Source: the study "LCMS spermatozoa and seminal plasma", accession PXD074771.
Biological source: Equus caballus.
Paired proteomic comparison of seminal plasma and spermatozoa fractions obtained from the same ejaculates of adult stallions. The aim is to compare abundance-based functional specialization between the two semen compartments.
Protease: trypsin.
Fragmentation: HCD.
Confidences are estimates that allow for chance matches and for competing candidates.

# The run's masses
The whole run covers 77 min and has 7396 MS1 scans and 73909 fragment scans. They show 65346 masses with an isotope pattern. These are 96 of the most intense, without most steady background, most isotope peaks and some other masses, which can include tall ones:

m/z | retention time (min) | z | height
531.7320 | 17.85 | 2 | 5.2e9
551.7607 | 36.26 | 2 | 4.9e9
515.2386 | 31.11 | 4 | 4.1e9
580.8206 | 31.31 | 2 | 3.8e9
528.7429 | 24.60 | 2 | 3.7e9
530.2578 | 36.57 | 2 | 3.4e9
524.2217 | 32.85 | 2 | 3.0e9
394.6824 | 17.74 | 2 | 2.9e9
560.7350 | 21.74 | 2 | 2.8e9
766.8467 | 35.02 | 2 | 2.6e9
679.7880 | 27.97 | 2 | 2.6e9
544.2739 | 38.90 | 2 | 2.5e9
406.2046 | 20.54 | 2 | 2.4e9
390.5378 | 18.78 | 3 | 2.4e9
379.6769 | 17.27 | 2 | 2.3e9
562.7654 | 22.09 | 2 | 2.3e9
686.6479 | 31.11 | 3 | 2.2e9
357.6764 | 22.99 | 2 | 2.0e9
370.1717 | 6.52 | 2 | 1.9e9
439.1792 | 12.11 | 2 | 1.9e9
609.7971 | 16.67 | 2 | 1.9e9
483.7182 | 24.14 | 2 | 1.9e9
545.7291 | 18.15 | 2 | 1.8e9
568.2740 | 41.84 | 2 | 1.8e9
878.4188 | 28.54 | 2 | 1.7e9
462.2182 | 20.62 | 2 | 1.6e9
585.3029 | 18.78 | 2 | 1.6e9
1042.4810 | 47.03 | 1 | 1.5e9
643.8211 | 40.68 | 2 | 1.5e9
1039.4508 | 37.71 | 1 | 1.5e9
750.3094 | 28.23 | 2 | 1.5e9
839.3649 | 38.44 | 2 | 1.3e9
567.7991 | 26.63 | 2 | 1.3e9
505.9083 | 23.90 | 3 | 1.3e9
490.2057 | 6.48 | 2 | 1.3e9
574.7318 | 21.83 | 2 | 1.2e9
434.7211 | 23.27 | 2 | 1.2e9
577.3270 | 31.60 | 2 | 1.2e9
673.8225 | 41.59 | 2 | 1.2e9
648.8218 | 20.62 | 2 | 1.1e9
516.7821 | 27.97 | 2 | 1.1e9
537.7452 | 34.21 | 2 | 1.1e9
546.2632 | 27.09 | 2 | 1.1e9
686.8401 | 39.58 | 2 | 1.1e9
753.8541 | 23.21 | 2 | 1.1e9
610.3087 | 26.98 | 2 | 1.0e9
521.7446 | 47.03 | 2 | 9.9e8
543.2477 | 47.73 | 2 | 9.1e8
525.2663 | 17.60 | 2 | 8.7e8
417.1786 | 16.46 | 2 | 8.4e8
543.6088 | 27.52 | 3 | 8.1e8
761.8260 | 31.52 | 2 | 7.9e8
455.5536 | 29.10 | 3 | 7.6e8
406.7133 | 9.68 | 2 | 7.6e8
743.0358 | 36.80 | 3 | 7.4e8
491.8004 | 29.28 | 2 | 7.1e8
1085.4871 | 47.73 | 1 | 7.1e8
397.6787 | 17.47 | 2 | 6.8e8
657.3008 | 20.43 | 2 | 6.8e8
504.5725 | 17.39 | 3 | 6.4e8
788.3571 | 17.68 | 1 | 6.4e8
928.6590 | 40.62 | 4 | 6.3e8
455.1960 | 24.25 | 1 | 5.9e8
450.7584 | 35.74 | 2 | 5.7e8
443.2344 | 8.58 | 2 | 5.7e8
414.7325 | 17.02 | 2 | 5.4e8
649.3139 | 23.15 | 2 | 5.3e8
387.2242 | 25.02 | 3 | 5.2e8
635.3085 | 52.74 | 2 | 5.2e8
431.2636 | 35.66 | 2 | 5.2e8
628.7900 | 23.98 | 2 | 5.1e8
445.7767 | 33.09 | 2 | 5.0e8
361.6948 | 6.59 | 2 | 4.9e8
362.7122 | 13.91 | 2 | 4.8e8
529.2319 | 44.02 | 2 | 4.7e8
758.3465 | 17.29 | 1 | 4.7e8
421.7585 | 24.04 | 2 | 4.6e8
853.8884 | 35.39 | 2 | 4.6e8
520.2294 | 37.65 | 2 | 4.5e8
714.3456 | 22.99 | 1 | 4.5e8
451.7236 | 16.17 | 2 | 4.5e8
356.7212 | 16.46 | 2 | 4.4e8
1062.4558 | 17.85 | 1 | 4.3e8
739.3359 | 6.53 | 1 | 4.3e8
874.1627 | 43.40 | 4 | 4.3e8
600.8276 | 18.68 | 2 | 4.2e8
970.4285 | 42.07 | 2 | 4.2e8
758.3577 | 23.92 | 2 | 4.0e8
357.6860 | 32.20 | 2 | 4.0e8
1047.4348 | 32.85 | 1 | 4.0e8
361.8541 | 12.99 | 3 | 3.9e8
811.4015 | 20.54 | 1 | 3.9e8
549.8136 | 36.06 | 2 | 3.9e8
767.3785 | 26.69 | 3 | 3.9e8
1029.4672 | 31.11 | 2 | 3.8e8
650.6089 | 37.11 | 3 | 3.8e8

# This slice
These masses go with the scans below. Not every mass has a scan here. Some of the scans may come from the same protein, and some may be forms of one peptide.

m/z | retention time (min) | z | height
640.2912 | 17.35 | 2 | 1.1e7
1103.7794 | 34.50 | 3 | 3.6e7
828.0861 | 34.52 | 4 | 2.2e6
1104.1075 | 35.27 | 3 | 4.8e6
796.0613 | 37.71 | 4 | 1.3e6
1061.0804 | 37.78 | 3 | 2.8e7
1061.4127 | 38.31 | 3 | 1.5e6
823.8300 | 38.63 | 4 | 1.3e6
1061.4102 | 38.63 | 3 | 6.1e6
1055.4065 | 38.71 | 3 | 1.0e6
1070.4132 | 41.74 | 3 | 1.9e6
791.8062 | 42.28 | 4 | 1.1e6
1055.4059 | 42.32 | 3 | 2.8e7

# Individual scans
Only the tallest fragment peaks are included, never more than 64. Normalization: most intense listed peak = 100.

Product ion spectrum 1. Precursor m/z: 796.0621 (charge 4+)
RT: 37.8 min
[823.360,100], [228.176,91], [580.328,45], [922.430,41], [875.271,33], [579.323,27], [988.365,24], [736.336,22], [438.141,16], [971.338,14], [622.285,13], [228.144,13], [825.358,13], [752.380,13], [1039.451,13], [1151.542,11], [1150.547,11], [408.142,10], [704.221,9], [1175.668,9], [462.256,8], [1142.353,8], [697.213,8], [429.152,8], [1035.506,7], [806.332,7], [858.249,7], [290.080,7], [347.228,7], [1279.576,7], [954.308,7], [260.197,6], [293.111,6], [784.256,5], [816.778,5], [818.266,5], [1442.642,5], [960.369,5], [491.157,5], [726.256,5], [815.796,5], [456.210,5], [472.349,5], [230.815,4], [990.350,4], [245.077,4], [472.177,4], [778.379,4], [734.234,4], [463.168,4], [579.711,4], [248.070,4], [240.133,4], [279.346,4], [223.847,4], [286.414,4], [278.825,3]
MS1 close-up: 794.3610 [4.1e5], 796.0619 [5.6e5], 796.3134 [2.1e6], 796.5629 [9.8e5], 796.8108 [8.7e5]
Putative IDs:
* C[Carbamidomethyl]PGNC[Carbamidomethyl]DNGLC[Carbamidomethyl]TNSC[Carbamidomethyl]EYEDLVSNC[Carbamidomethyl]DSLK	99%
From: Cysteine-rich secretory protein 3 (CRISP3, O19010)
Matched peaks:
260.197 → y2
347.228 → y3
462.256 → y4
622.285 → y5
736.336 → y6
823.360 → y7
922.430 → y8
1035.506 → y9
1150.547 → y10
1279.576 → y11
1442.642 → y12
429.152 → b4
704.221 → b6
818.266 → b7
875.271 → b8
988.365 → b9
806.332 → y7-NH3
858.249 → b8-NH3
971.338 → b9-NH3
960.369 → a9
245.077 → internal-ED
248.070 → internal-SC[Carbamidomethyl]
290.080 → internal-C[Carbamidomethyl]E
293.111 → internal-EY
408.142 → internal-YED
491.157 → internal-NSC[Carbamidomethyl]E
1151.542 → y10 isotope

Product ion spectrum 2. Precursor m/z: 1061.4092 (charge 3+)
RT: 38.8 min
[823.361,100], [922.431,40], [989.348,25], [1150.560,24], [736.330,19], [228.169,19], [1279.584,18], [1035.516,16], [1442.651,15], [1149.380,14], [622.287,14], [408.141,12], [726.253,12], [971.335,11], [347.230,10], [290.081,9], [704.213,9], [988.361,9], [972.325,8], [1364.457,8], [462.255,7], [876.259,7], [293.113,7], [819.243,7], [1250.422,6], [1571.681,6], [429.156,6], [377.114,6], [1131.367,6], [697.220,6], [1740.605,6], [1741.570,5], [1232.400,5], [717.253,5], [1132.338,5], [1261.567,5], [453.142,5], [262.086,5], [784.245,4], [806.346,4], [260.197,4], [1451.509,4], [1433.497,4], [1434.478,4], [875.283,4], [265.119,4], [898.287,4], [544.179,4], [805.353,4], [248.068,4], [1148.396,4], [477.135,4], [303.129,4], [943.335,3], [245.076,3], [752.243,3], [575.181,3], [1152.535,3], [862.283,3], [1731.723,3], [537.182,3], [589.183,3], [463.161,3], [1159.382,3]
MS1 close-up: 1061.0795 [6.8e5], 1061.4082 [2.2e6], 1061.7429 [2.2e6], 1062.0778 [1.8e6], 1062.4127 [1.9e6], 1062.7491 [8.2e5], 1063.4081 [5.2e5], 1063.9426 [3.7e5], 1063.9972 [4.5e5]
Compared with scan 1, this peptide measures about 0.99 Da heavier. Recurring here: that scan's y4, y5, y6, y7, y8, y9, y11 and y12. Moved by the same mass: scan 1's b7 to 819.243, b8 to 876.259, b9 to 989.348.
Putative IDs:
* C[Carbamidomethyl]PGNC[Carbamidomethyl]DN[Deamidated]GLC[Carbamidomethyl]TNSC[Carbamidomethyl]EYEDLVSNC[Carbamidomethyl]DSLK	98%
From: Cysteine-rich secretory protein 3 (CRISP3, O19010)
Matched peaks:
260.197 → y2
347.230 → y3
462.255 → y4
622.287 → y5
736.330 → y6
823.361 → y7
922.431 → y8
1035.516 → y9
1279.584 → y11
1442.651 → y12
1571.681 → y13
1731.723 → y14
429.156 → b4
589.183 → b5
704.213 → b6
819.243 → b7
876.259 → b8
989.348 → b9
1149.380 → b10
1250.422 → b11
1364.457 → b12
1451.509 → b13
805.353 → y7-H2O
1261.567 → y11-H2O
971.335 → b9-H2O
972.325 → b9-NH3
1131.367 → b10-H2O
1433.497 → b13-H2O
1434.478 → b13-NH3
245.076 → internal-ED
248.068 → internal-SC[Carbamidomethyl]
262.086 → internal-C[Carbamidomethyl]T
265.119 → internal-EY-CO
290.081 → internal-C[Carbamidomethyl]E
293.113 → internal-EY
303.129 → internal-TNS
377.114 → internal-SC[Carbamidomethyl]E
408.141 → internal-YED
453.142 → internal-C[Carbamidomethyl]EY
463.161 → internal-C[Carbamidomethyl]TNS
537.182 → internal-EYED
544.179 → internal-PGNC[Carbamidomethyl]D

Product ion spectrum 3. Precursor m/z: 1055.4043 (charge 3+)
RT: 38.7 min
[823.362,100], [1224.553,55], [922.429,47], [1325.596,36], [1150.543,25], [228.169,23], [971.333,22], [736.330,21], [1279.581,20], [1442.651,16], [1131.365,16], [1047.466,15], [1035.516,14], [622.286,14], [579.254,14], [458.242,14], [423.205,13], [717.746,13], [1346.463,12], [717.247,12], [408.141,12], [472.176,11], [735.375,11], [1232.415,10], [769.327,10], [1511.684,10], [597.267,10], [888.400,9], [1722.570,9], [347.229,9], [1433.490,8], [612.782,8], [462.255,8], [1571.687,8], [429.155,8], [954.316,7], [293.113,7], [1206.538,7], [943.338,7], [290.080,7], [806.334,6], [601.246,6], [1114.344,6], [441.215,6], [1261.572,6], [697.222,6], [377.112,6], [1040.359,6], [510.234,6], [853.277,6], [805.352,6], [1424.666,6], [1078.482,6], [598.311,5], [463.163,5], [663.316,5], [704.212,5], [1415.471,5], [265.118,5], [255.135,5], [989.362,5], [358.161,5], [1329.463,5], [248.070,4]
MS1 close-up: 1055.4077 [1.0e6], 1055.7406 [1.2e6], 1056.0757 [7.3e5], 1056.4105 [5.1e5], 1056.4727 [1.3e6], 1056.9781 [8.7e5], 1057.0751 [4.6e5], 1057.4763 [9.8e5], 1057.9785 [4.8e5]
Relative to scan 1, this peptide measures about 17.03 Da lighter. Recurring here: that scan's y5, y6, y7, y8, y9, y10, y11 and y12. Shifted by that mass: that scan's b9 to 971.333.
Putative IDs:
* C[Carbamidomethyl]PGNC[Carbamidomethyl]DN[Ammonia-loss]GLC[Carbamidomethyl]TNSC[Carbamidomethyl]EYEDLVSNC[Carbamidomethyl]DSLK	70%
* another sequence or form	30%
From: Cysteine-rich secretory protein 3 (CRISP3, O19010), if the peptide is right
Matched peaks:
347.229 → y3
462.255 → y4
622.286 → y5
736.330 → y6
823.362 → y7
922.429 → y8
1035.516 → y9
1150.543 → y10
1279.581 → y11
1442.651 → y12
1571.687 → y13
429.155 → b4
704.212 → b6
971.333 → b9
1131.365 → b10
1232.415 → b11
1346.463 → b12
1433.490 → b13
1722.570 → b15
805.352 → y7-H2O
806.334 → y7-NH3
1261.572 → y11-H2O
954.316 → b9-NH3
1114.344 → b10-NH3
1415.471 → b13-H2O
943.338 → a9
248.070 → internal-SC[Carbamidomethyl]
265.118 → internal-EY-CO
290.080 → internal-C[Carbamidomethyl]E
293.113 → internal-EY
358.161 → internal-EDL
377.112 → internal-SC[Carbamidomethyl]E
408.141 → internal-YED
463.163 → internal-C[Carbamidomethyl]TNS

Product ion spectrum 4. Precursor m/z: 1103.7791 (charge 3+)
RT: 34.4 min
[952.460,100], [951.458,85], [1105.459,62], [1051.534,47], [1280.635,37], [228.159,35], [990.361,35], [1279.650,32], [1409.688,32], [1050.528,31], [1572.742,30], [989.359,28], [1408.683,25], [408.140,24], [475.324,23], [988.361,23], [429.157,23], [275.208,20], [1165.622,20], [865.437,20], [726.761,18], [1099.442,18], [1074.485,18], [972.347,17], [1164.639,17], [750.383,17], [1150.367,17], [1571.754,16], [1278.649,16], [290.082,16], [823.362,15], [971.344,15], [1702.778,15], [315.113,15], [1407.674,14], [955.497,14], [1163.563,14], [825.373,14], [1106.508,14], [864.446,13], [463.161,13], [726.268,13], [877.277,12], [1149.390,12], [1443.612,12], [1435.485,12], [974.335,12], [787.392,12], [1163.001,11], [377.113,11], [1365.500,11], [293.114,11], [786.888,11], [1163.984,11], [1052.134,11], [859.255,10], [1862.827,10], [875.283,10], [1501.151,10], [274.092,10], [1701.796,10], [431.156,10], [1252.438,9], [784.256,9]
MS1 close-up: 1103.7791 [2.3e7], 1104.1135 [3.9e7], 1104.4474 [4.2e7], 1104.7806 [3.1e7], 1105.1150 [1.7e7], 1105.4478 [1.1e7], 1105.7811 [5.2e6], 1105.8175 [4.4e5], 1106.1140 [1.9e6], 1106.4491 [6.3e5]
Against scan 1, the neutral mass is about 128.10 Da heavier. Shared peaks include scan 1's b4, b8 and b9. Shifted by that mass: scan 1's y3 to 475.324 (y4 here), y5 to 750.383 (y6 here), y7 to 951.458 (y8 here), y8 to 1050.528 (y9 here), y10 to 1278.649 (y11 here).
Putative IDs:
* C[Carbamidomethyl]PGNC[Carbamidomethyl]DNGLC[Carbamidomethyl]TNSC[Carbamidomethyl]EYEDLVSNC[Carbamidomethyl]DSLKK	90%
From: Cysteine-rich secretory protein 3 (CRISP3, O19010)
Matched peaks:
275.208 → y2
475.324 → y4
750.383 → y6
951.458 → y8
1050.528 → y9
1278.649 → y11
1407.674 → y12
315.113 → b3
429.157 → b4
875.283 → b8
988.361 → b9
971.344 → b9-NH3
377.113 → internal-SC[Carbamidomethyl]E
408.140 → internal-YED
463.161 → internal-C[Carbamidomethyl]TNS
952.460 → y8 isotope
972.347 → b9-NH3 isotope
989.359 → b9 isotope
990.361 → b9 2nd isotope

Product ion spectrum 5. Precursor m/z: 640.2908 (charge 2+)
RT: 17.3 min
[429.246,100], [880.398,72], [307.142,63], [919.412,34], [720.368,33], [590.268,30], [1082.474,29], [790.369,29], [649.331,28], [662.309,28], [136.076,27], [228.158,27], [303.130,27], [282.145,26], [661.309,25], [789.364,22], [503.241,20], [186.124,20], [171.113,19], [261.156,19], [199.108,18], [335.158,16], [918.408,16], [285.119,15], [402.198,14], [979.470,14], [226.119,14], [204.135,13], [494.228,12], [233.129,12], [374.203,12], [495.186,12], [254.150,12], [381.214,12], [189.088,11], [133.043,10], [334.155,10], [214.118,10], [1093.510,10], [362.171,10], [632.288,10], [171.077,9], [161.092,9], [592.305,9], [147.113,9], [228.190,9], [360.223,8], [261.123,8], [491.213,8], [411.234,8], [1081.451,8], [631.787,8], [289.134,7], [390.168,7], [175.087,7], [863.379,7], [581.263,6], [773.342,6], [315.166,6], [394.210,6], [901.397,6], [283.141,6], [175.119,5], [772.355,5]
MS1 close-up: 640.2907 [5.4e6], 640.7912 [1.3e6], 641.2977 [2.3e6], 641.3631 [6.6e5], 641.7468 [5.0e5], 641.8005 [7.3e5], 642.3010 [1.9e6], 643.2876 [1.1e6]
Putative IDs:
* TPYEQGTPC[Carbamidomethyl]AR	90%
From: Cysteine-rich secretory protein 3 (CRISP3, O19010)
Matched peaks:
175.119 → y1
503.241 → y4
661.309 → y6
789.364 → y7
918.408 → y8
199.108 → b2
362.171 → b3
491.213 → b4
171.113 → a2
133.043 → imm C(cam)
136.076 → imm Y

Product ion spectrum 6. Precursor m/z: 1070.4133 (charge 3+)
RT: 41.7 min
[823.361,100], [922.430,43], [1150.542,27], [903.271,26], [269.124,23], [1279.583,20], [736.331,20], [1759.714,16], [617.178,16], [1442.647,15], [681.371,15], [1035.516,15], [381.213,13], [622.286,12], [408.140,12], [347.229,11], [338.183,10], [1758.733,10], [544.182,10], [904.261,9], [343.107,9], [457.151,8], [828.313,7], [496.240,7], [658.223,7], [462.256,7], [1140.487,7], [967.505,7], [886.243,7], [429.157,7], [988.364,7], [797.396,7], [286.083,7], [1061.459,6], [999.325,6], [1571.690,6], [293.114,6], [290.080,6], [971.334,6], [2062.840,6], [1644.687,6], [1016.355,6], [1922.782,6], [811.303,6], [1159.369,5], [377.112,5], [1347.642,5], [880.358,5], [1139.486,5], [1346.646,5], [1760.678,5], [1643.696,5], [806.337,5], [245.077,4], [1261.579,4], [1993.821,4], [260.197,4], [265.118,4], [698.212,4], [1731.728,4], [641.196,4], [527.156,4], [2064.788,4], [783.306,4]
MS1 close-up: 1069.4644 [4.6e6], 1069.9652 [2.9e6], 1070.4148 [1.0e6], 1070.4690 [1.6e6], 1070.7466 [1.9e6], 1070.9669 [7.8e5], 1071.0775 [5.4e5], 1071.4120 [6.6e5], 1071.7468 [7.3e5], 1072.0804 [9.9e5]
Against scan 1, the neutral mass is about 28.00 Da heavier. Shared peaks include that scan's y5, y6, y7, y8, y9, y10, y11 and y12. Shifted by that mass: that scan's b4 to 457.151, b8 to 903.271, b9 to 1016.355.
Putative IDs:
* [Formyl]-C[Carbamidomethyl]PGNC[Carbamidomethyl]DNGLC[Carbamidomethyl]TNSC[Carbamidomethyl]EYEDLVSNC[Carbamidomethyl]DSLK	85%
* another sequence or form	15%
From: Cysteine-rich secretory protein 3 (CRISP3, O19010)
Matched peaks:
260.197 → y2
347.229 → y3
462.256 → y4
622.286 → y5
736.331 → y6
823.361 → y7
922.430 → y8
1035.516 → y9
1150.542 → y10
1279.583 → y11
1442.647 → y12
1571.690 → y13
1731.728 → y14
286.083 → b2
343.107 → b3
457.151 → b4
617.178 → b5
903.271 → b8
1016.355 → b9
806.337 → y7-NH3
1261.579 → y11-H2O
886.243 → b8-NH3
999.325 → b9-NH3
1159.369 → b10-NH3
429.157 → a4
988.364 → a9
245.077 → internal-ED
265.118 → internal-EY-CO
269.124 → internal-PGN
290.080 → internal-C[Carbamidomethyl]E
293.114 → internal-EY
377.112 → internal-SC[Carbamidomethyl]E
408.140 → internal-YED
544.182 → internal-PGNC[Carbamidomethyl]D
658.223 → internal-PGNC[Carbamidomethyl]DN

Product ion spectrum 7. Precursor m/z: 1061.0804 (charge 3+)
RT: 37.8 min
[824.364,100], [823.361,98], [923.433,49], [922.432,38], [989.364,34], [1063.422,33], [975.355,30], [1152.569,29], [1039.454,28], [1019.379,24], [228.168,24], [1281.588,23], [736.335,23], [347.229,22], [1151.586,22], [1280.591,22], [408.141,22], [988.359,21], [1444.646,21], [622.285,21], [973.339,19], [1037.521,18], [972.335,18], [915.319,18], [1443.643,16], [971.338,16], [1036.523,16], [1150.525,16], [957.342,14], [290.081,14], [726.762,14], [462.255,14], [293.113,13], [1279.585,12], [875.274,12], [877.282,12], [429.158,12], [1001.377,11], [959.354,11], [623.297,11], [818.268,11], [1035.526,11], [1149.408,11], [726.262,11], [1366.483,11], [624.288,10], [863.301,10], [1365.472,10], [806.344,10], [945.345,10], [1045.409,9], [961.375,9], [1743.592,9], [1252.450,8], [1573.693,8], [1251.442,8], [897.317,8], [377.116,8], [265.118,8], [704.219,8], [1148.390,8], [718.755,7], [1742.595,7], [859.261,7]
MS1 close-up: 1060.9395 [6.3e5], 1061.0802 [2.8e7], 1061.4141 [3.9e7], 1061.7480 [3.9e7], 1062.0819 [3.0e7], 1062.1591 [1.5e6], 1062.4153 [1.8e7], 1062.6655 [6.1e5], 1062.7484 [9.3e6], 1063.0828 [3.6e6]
Same neutral mass as scan 1, at another charge and at about the same time. The peaks in common include scan 1's y4, y5, y6, y7, y8, y9, y10 and y11.
Putative IDs:
* C[Carbamidomethyl]PGNC[Carbamidomethyl]DNGLC[Carbamidomethyl]TNSC[Carbamidomethyl]EYEDLVSNC[Carbamidomethyl]DSLK	99%
From: Cysteine-rich secretory protein 3 (CRISP3, O19010)
Matched peaks:
347.229 → y3
462.255 → y4
622.285 → y5
736.335 → y6
823.361 → y7
922.432 → y8
1035.526 → y9
1150.525 → y10
1279.585 → y11
429.158 → b4
704.219 → b6
818.268 → b7
875.274 → b8
988.359 → b9
1148.390 → b10
806.344 → y7-NH3
971.338 → b9-NH3
377.116 → internal-SC[Carbamidomethyl]E
408.141 → internal-YED
824.364 → y7 isotope
972.335 → b9-NH3 isotope
973.339 → b9-NH3 2nd isotope

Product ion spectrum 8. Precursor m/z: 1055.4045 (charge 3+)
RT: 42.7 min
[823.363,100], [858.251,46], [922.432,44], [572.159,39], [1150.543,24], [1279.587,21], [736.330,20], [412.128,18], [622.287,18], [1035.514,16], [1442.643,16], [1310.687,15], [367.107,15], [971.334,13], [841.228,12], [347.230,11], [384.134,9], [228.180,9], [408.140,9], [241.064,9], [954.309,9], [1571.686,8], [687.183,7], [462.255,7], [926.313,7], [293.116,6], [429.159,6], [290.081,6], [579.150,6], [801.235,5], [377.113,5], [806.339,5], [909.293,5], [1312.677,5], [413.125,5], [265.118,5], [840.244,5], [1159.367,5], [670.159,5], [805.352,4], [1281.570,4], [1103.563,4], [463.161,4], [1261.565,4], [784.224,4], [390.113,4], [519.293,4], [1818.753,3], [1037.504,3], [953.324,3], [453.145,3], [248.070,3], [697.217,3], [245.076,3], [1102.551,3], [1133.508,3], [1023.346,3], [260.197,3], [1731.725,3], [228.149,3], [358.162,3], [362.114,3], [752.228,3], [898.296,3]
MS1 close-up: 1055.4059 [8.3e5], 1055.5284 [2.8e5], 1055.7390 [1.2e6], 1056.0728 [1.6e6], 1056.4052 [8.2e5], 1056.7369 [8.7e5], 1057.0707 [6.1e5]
Compared with scan 1, this peptide measures about 17.03 Da lighter. Recurring here: scan 1's y5, y6, y7, y8, y9, y10, y11 and y12. Moved by the same mass: scan 1's b4 to 412.128, b6 to 687.183, b7 to 801.235, b8 to 858.251, b9 to 971.334.
Putative IDs:
* C[Pyro-carbamidomethyl]PGNC[Carbamidomethyl]DNGLC[Carbamidomethyl]TNSC[Carbamidomethyl]EYEDLVSNC[Carbamidomethyl]DSLK	75%
* another sequence or form	25%
From: Cysteine-rich secretory protein 3 (CRISP3, O19010), if the peptide is right
Matched peaks:
260.197 → y2
347.230 → y3
462.255 → y4
622.287 → y5
736.330 → y6
823.363 → y7
922.432 → y8
1035.514 → y9
1150.543 → y10
1279.587 → y11
1442.643 → y12
1571.686 → y13
1731.725 → y14
1818.753 → y15
241.064 → b2
412.128 → b4
572.159 → b5
687.183 → b6
801.235 → b7
858.251 → b8
971.334 → b9
805.352 → y7-H2O
806.339 → y7-NH3
1133.508 → y10-NH3
1261.565 → y11-H2O
670.159 → b6-NH3
840.244 → b8-H2O
841.228 → b8-NH3
953.324 → b9-H2O
954.309 → b9-NH3
384.134 → a4
245.076 → internal-ED
248.070 → internal-SC[Carbamidomethyl]
290.081 → internal-C[Carbamidomethyl]E
358.162 → internal-EDL
362.114 → internal-NSC[Carbamidomethyl]
377.113 → internal-SC[Carbamidomethyl]E
408.140 → internal-YED
453.145 → internal-C[Carbamidomethyl]EY
463.161 → internal-C[Carbamidomethyl]TNS

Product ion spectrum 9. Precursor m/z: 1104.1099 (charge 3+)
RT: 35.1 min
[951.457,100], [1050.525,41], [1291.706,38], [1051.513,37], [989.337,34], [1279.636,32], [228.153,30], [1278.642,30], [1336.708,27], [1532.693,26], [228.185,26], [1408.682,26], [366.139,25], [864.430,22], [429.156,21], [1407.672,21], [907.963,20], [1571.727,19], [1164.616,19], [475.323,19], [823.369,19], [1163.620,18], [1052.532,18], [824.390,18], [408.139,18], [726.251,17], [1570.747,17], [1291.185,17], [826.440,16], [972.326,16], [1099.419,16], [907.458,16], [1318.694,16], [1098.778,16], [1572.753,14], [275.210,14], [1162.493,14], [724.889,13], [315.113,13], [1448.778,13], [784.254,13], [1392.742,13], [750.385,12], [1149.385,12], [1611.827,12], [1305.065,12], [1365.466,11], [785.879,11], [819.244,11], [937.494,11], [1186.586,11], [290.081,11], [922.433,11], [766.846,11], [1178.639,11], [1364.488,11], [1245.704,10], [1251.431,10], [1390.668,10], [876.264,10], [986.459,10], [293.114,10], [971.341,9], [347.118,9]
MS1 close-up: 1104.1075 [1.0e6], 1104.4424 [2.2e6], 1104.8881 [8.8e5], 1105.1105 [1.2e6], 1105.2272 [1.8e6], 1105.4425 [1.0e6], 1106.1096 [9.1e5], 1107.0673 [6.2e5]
Relative to scan 4, this peptide measures about 0.99 Da heavier. Shared peaks include scan 4's b4, y2, y4, y6, y8, y9, y11 and y12. Moved by the same mass: that scan's b8 to 876.264, b9 to 989.337.
Putative IDs:
* C[Carbamidomethyl]PGNC[Carbamidomethyl]DN[Deamidated]GLC[Carbamidomethyl]TNSC[Carbamidomethyl]EYEDLVSNC[Carbamidomethyl]DSLKK	95%
From: Cysteine-rich secretory protein 3 (CRISP3, O19010)
Matched peaks:
275.210 → y2
475.323 → y4
750.385 → y6
864.430 → y7
951.457 → y8
1050.525 → y9
1163.620 → y10
1278.642 → y11
1407.672 → y12
1570.747 → y13
785.879 → y13²⁺
315.113 → b3
429.156 → b4
819.244 → b7
876.264 → b8
989.337 → b9
1149.385 → b10
1364.488 → b12
1390.668 → y12-NH3
971.341 → b9-H2O
972.326 → b9-NH3
408.139 → internal-YED
1164.616 → y10 isotope
1279.636 → y11 isotope
1408.682 → y12 isotope

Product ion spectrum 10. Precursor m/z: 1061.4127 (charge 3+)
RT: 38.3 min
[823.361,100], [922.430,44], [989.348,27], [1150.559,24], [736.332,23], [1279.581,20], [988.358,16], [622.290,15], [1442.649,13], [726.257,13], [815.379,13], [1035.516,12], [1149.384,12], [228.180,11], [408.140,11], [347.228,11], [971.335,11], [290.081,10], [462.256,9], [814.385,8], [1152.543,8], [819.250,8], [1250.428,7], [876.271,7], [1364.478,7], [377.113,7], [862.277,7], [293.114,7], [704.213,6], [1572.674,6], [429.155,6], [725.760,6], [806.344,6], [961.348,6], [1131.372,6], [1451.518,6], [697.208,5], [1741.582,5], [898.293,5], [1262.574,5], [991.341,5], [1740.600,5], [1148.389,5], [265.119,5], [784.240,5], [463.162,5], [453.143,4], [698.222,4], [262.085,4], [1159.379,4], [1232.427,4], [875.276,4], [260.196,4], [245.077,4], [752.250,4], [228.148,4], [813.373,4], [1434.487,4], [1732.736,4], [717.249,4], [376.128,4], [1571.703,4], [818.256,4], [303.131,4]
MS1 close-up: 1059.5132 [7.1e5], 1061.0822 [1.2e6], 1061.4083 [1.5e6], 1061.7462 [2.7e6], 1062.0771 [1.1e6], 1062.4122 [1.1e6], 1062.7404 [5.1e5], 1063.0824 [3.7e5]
The same precursor as scan 2. Recurring here: scan 2's y5, y6, y7, y8, y9, y11, y12 and y13.
Putative IDs:
* C[Carbamidomethyl]PGNC[Carbamidomethyl]DN[Deamidated]GLC[Carbamidomethyl]TNSC[Carbamidomethyl]EYEDLVSNC[Carbamidomethyl]DSLK	85%
* another sequence or form	15%
From: Cysteine-rich secretory protein 3 (CRISP3, O19010)
Matched peaks:
260.196 → y2
347.228 → y3
462.256 → y4
622.290 → y5
736.332 → y6
823.361 → y7
922.430 → y8
1035.516 → y9
1150.559 → y10
1279.581 → y11
1442.649 → y12
1571.703 → y13
429.155 → b4
704.213 → b6
819.250 → b7
876.271 → b8
989.348 → b9
1149.384 → b10
1250.428 → b11
1364.478 → b12
1451.518 → b13
1740.600 → b15
303.131 → y5-NH3²⁺
806.344 → y7-NH3
1262.574 → y11-NH3
971.335 → b9-H2O
1131.372 → b10-H2O
1232.427 → b11-H2O
1434.487 → b13-NH3
961.348 → a9
245.077 → internal-ED
262.085 → internal-C[Carbamidomethyl]T
265.119 → internal-EY-CO
290.081 → internal-C[Carbamidomethyl]E
293.114 → internal-EY
376.128 → internal-C[Carbamidomethyl]TN
377.113 → internal-SC[Carbamidomethyl]E
408.140 → internal-YED
453.143 → internal-C[Carbamidomethyl]EY
463.162 → internal-C[Carbamidomethyl]TNS

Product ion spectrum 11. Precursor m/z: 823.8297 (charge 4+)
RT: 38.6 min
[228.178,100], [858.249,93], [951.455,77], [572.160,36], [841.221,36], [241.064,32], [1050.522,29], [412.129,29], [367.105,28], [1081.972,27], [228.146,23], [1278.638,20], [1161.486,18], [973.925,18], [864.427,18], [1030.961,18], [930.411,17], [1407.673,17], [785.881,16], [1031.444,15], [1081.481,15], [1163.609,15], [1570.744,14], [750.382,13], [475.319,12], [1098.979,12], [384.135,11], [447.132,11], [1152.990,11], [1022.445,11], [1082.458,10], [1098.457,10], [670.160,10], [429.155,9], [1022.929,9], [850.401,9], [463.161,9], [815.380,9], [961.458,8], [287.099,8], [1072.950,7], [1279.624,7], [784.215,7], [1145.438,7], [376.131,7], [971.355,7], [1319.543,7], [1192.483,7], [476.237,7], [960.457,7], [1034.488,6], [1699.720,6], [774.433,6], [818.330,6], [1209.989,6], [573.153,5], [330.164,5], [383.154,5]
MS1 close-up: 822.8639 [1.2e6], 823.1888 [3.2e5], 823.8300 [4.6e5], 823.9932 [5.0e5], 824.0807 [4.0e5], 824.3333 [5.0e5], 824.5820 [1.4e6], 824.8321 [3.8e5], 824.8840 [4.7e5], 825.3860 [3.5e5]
Compared with scan 4, the neutral mass is about 17.03 Da lighter. Shared peaks include that scan's y4, y6, y8, y9, y11 and y12. Shifted by that mass: that scan's b4 to 412.129, b8 to 858.249.
Putative IDs:
* C[Pyro-carbamidomethyl]PGNC[Carbamidomethyl]DNGLC[Carbamidomethyl]TNSC[Carbamidomethyl]EYEDLVSNC[Carbamidomethyl]DSLKK	70%
* another sequence or form	30%
From: Cysteine-rich secretory protein 3 (CRISP3, O19010), if the peptide is right
Matched peaks:
475.319 → y4
750.382 → y6
864.427 → y7
951.455 → y8
476.237 → y8²⁺
1050.522 → y9
1163.609 → y10
1278.638 → y11
1407.673 → y12
1570.744 → y13
785.881 → y13²⁺
850.401 → y14²⁺
930.411 → y15²⁺
973.925 → y16²⁺
1030.961 → y17²⁺
1081.481 → y18²⁺
1161.486 → y19²⁺
241.064 → b2
412.129 → b4
572.160 → b5
858.249 → b8
1022.445 → y17-NH3²⁺
1072.950 → y18-NH3²⁺
1152.990 → y19-NH3²⁺
670.160 → b6-NH3
784.215 → b7-NH3
841.221 → b8-NH3
384.135 → a4
287.099 → internal-DNG
376.131 → internal-C[Carbamidomethyl]TN
429.155 → internal-PGNC[Carbamidomethyl]
447.132 → internal-GNC[Carbamidomethyl]D
463.161 → internal-C[Carbamidomethyl]TNS

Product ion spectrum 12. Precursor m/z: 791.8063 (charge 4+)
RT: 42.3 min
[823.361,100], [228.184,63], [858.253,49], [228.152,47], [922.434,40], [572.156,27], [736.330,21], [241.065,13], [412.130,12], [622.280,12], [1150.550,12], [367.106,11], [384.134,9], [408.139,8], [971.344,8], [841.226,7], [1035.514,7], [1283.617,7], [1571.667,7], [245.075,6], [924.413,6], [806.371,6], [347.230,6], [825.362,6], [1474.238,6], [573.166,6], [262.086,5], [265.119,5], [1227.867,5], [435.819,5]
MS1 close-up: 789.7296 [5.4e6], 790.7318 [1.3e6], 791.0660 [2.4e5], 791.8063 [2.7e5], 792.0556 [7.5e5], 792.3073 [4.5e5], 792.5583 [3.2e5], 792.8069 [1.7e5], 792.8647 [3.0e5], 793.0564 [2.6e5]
Relative to scan 1, this peptide measures about 17.02 Da lighter. Shared peaks include scan 1's y3, y5, y6, y7, y8, y9 and y10. Shifted by that mass: scan 1's b4 to 412.130, b8 to 858.253, b9 to 971.344.
Putative IDs:
* C[Pyro-carbamidomethyl]PGNC[Carbamidomethyl]DNGLC[Carbamidomethyl]TNSC[Carbamidomethyl]EYEDLVSNC[Carbamidomethyl]DSLK	70%
* another sequence or form	30%
From: Cysteine-rich secretory protein 3 (CRISP3, O19010), if the peptide is right
Matched peaks:
347.230 → y3
622.280 → y5
736.330 → y6
823.361 → y7
922.434 → y8
1035.514 → y9
1150.550 → y10
241.065 → b2
412.130 → b4
572.156 → b5
858.253 → b8
971.344 → b9
841.226 → b8-NH3
384.134 → a4
245.075 → internal-ED
262.086 → internal-C[Carbamidomethyl]T
408.139 → internal-YED

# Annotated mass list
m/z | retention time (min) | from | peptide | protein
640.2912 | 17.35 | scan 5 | TPYEQGTPC[Carbamidomethyl]AR | CRISP3
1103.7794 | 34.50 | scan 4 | C[Carbamidomethyl]PGNC[Carbamidomethyl]DNGLC[Carbamidomethyl]TNSC[Carbamidomethyl]EYEDLVSNC[Carbamidomethyl]DSLKK | CRISP3
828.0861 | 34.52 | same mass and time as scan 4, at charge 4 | C[Carbamidomethyl]PGNC[Carbamidomethyl]DNGLC[Carbamidomethyl]TNSC[Carbamidomethyl]EYEDLVSNC[Carbamidomethyl]DSLKK | CRISP3
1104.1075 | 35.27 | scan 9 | C[Carbamidomethyl]PGNC[Carbamidomethyl]DN[Deamidated]GLC[Carbamidomethyl]TNSC[Carbamidomethyl]EYEDLVSNC[Carbamidomethyl]DSLKK | CRISP3
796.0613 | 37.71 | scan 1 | C[Carbamidomethyl]PGNC[Carbamidomethyl]DNGLC[Carbamidomethyl]TNSC[Carbamidomethyl]EYEDLVSNC[Carbamidomethyl]DSLK | CRISP3
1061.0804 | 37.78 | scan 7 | C[Carbamidomethyl]PGNC[Carbamidomethyl]DNGLC[Carbamidomethyl]TNSC[Carbamidomethyl]EYEDLVSNC[Carbamidomethyl]DSLK | CRISP3
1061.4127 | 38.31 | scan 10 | C[Carbamidomethyl]PGNC[Carbamidomethyl]DN[Deamidated]GLC[Carbamidomethyl]TNSC[Carbamidomethyl]EYEDLVSNC[Carbamidomethyl]DSLK | CRISP3
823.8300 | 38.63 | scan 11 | C[Pyro-carbamidomethyl]PGNC[Carbamidomethyl]DNGLC[Carbamidomethyl]TNSC[Carbamidomethyl]EYEDLVSNC[Carbamidomethyl]DSLKK (uncertain) | CRISP3, if the peptide is right
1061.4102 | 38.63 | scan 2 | C[Carbamidomethyl]PGNC[Carbamidomethyl]DN[Deamidated]GLC[Carbamidomethyl]TNSC[Carbamidomethyl]EYEDLVSNC[Carbamidomethyl]DSLK | CRISP3
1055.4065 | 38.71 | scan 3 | C[Carbamidomethyl]PGNC[Carbamidomethyl]DN[Ammonia-loss]GLC[Carbamidomethyl]TNSC[Carbamidomethyl]EYEDLVSNC[Carbamidomethyl]DSLK (uncertain) | CRISP3, if the peptide is right
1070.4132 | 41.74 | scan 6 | [Formyl]-C[Carbamidomethyl]PGNC[Carbamidomethyl]DNGLC[Carbamidomethyl]TNSC[Carbamidomethyl]EYEDLVSNC[Carbamidomethyl]DSLK | CRISP3
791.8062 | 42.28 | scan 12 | C[Pyro-carbamidomethyl]PGNC[Carbamidomethyl]DNGLC[Carbamidomethyl]TNSC[Carbamidomethyl]EYEDLVSNC[Carbamidomethyl]DSLK (uncertain) | CRISP3, if the peptide is right
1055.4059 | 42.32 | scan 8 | C[Pyro-carbamidomethyl]PGNC[Carbamidomethyl]DNGLC[Carbamidomethyl]TNSC[Carbamidomethyl]EYEDLVSNC[Carbamidomethyl]DSLK (uncertain) | CRISP3, if the peptide is right

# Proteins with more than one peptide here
- Scans 1, 2, 4, 5, 6, 7, 9 and 10: 3 peptides of Cysteine-rich secretory protein 3 (CRISP3, O19010). These scans cover residues 183-221 of its 245 residues. Scans 3, 8, 11 and 12 may belong here too.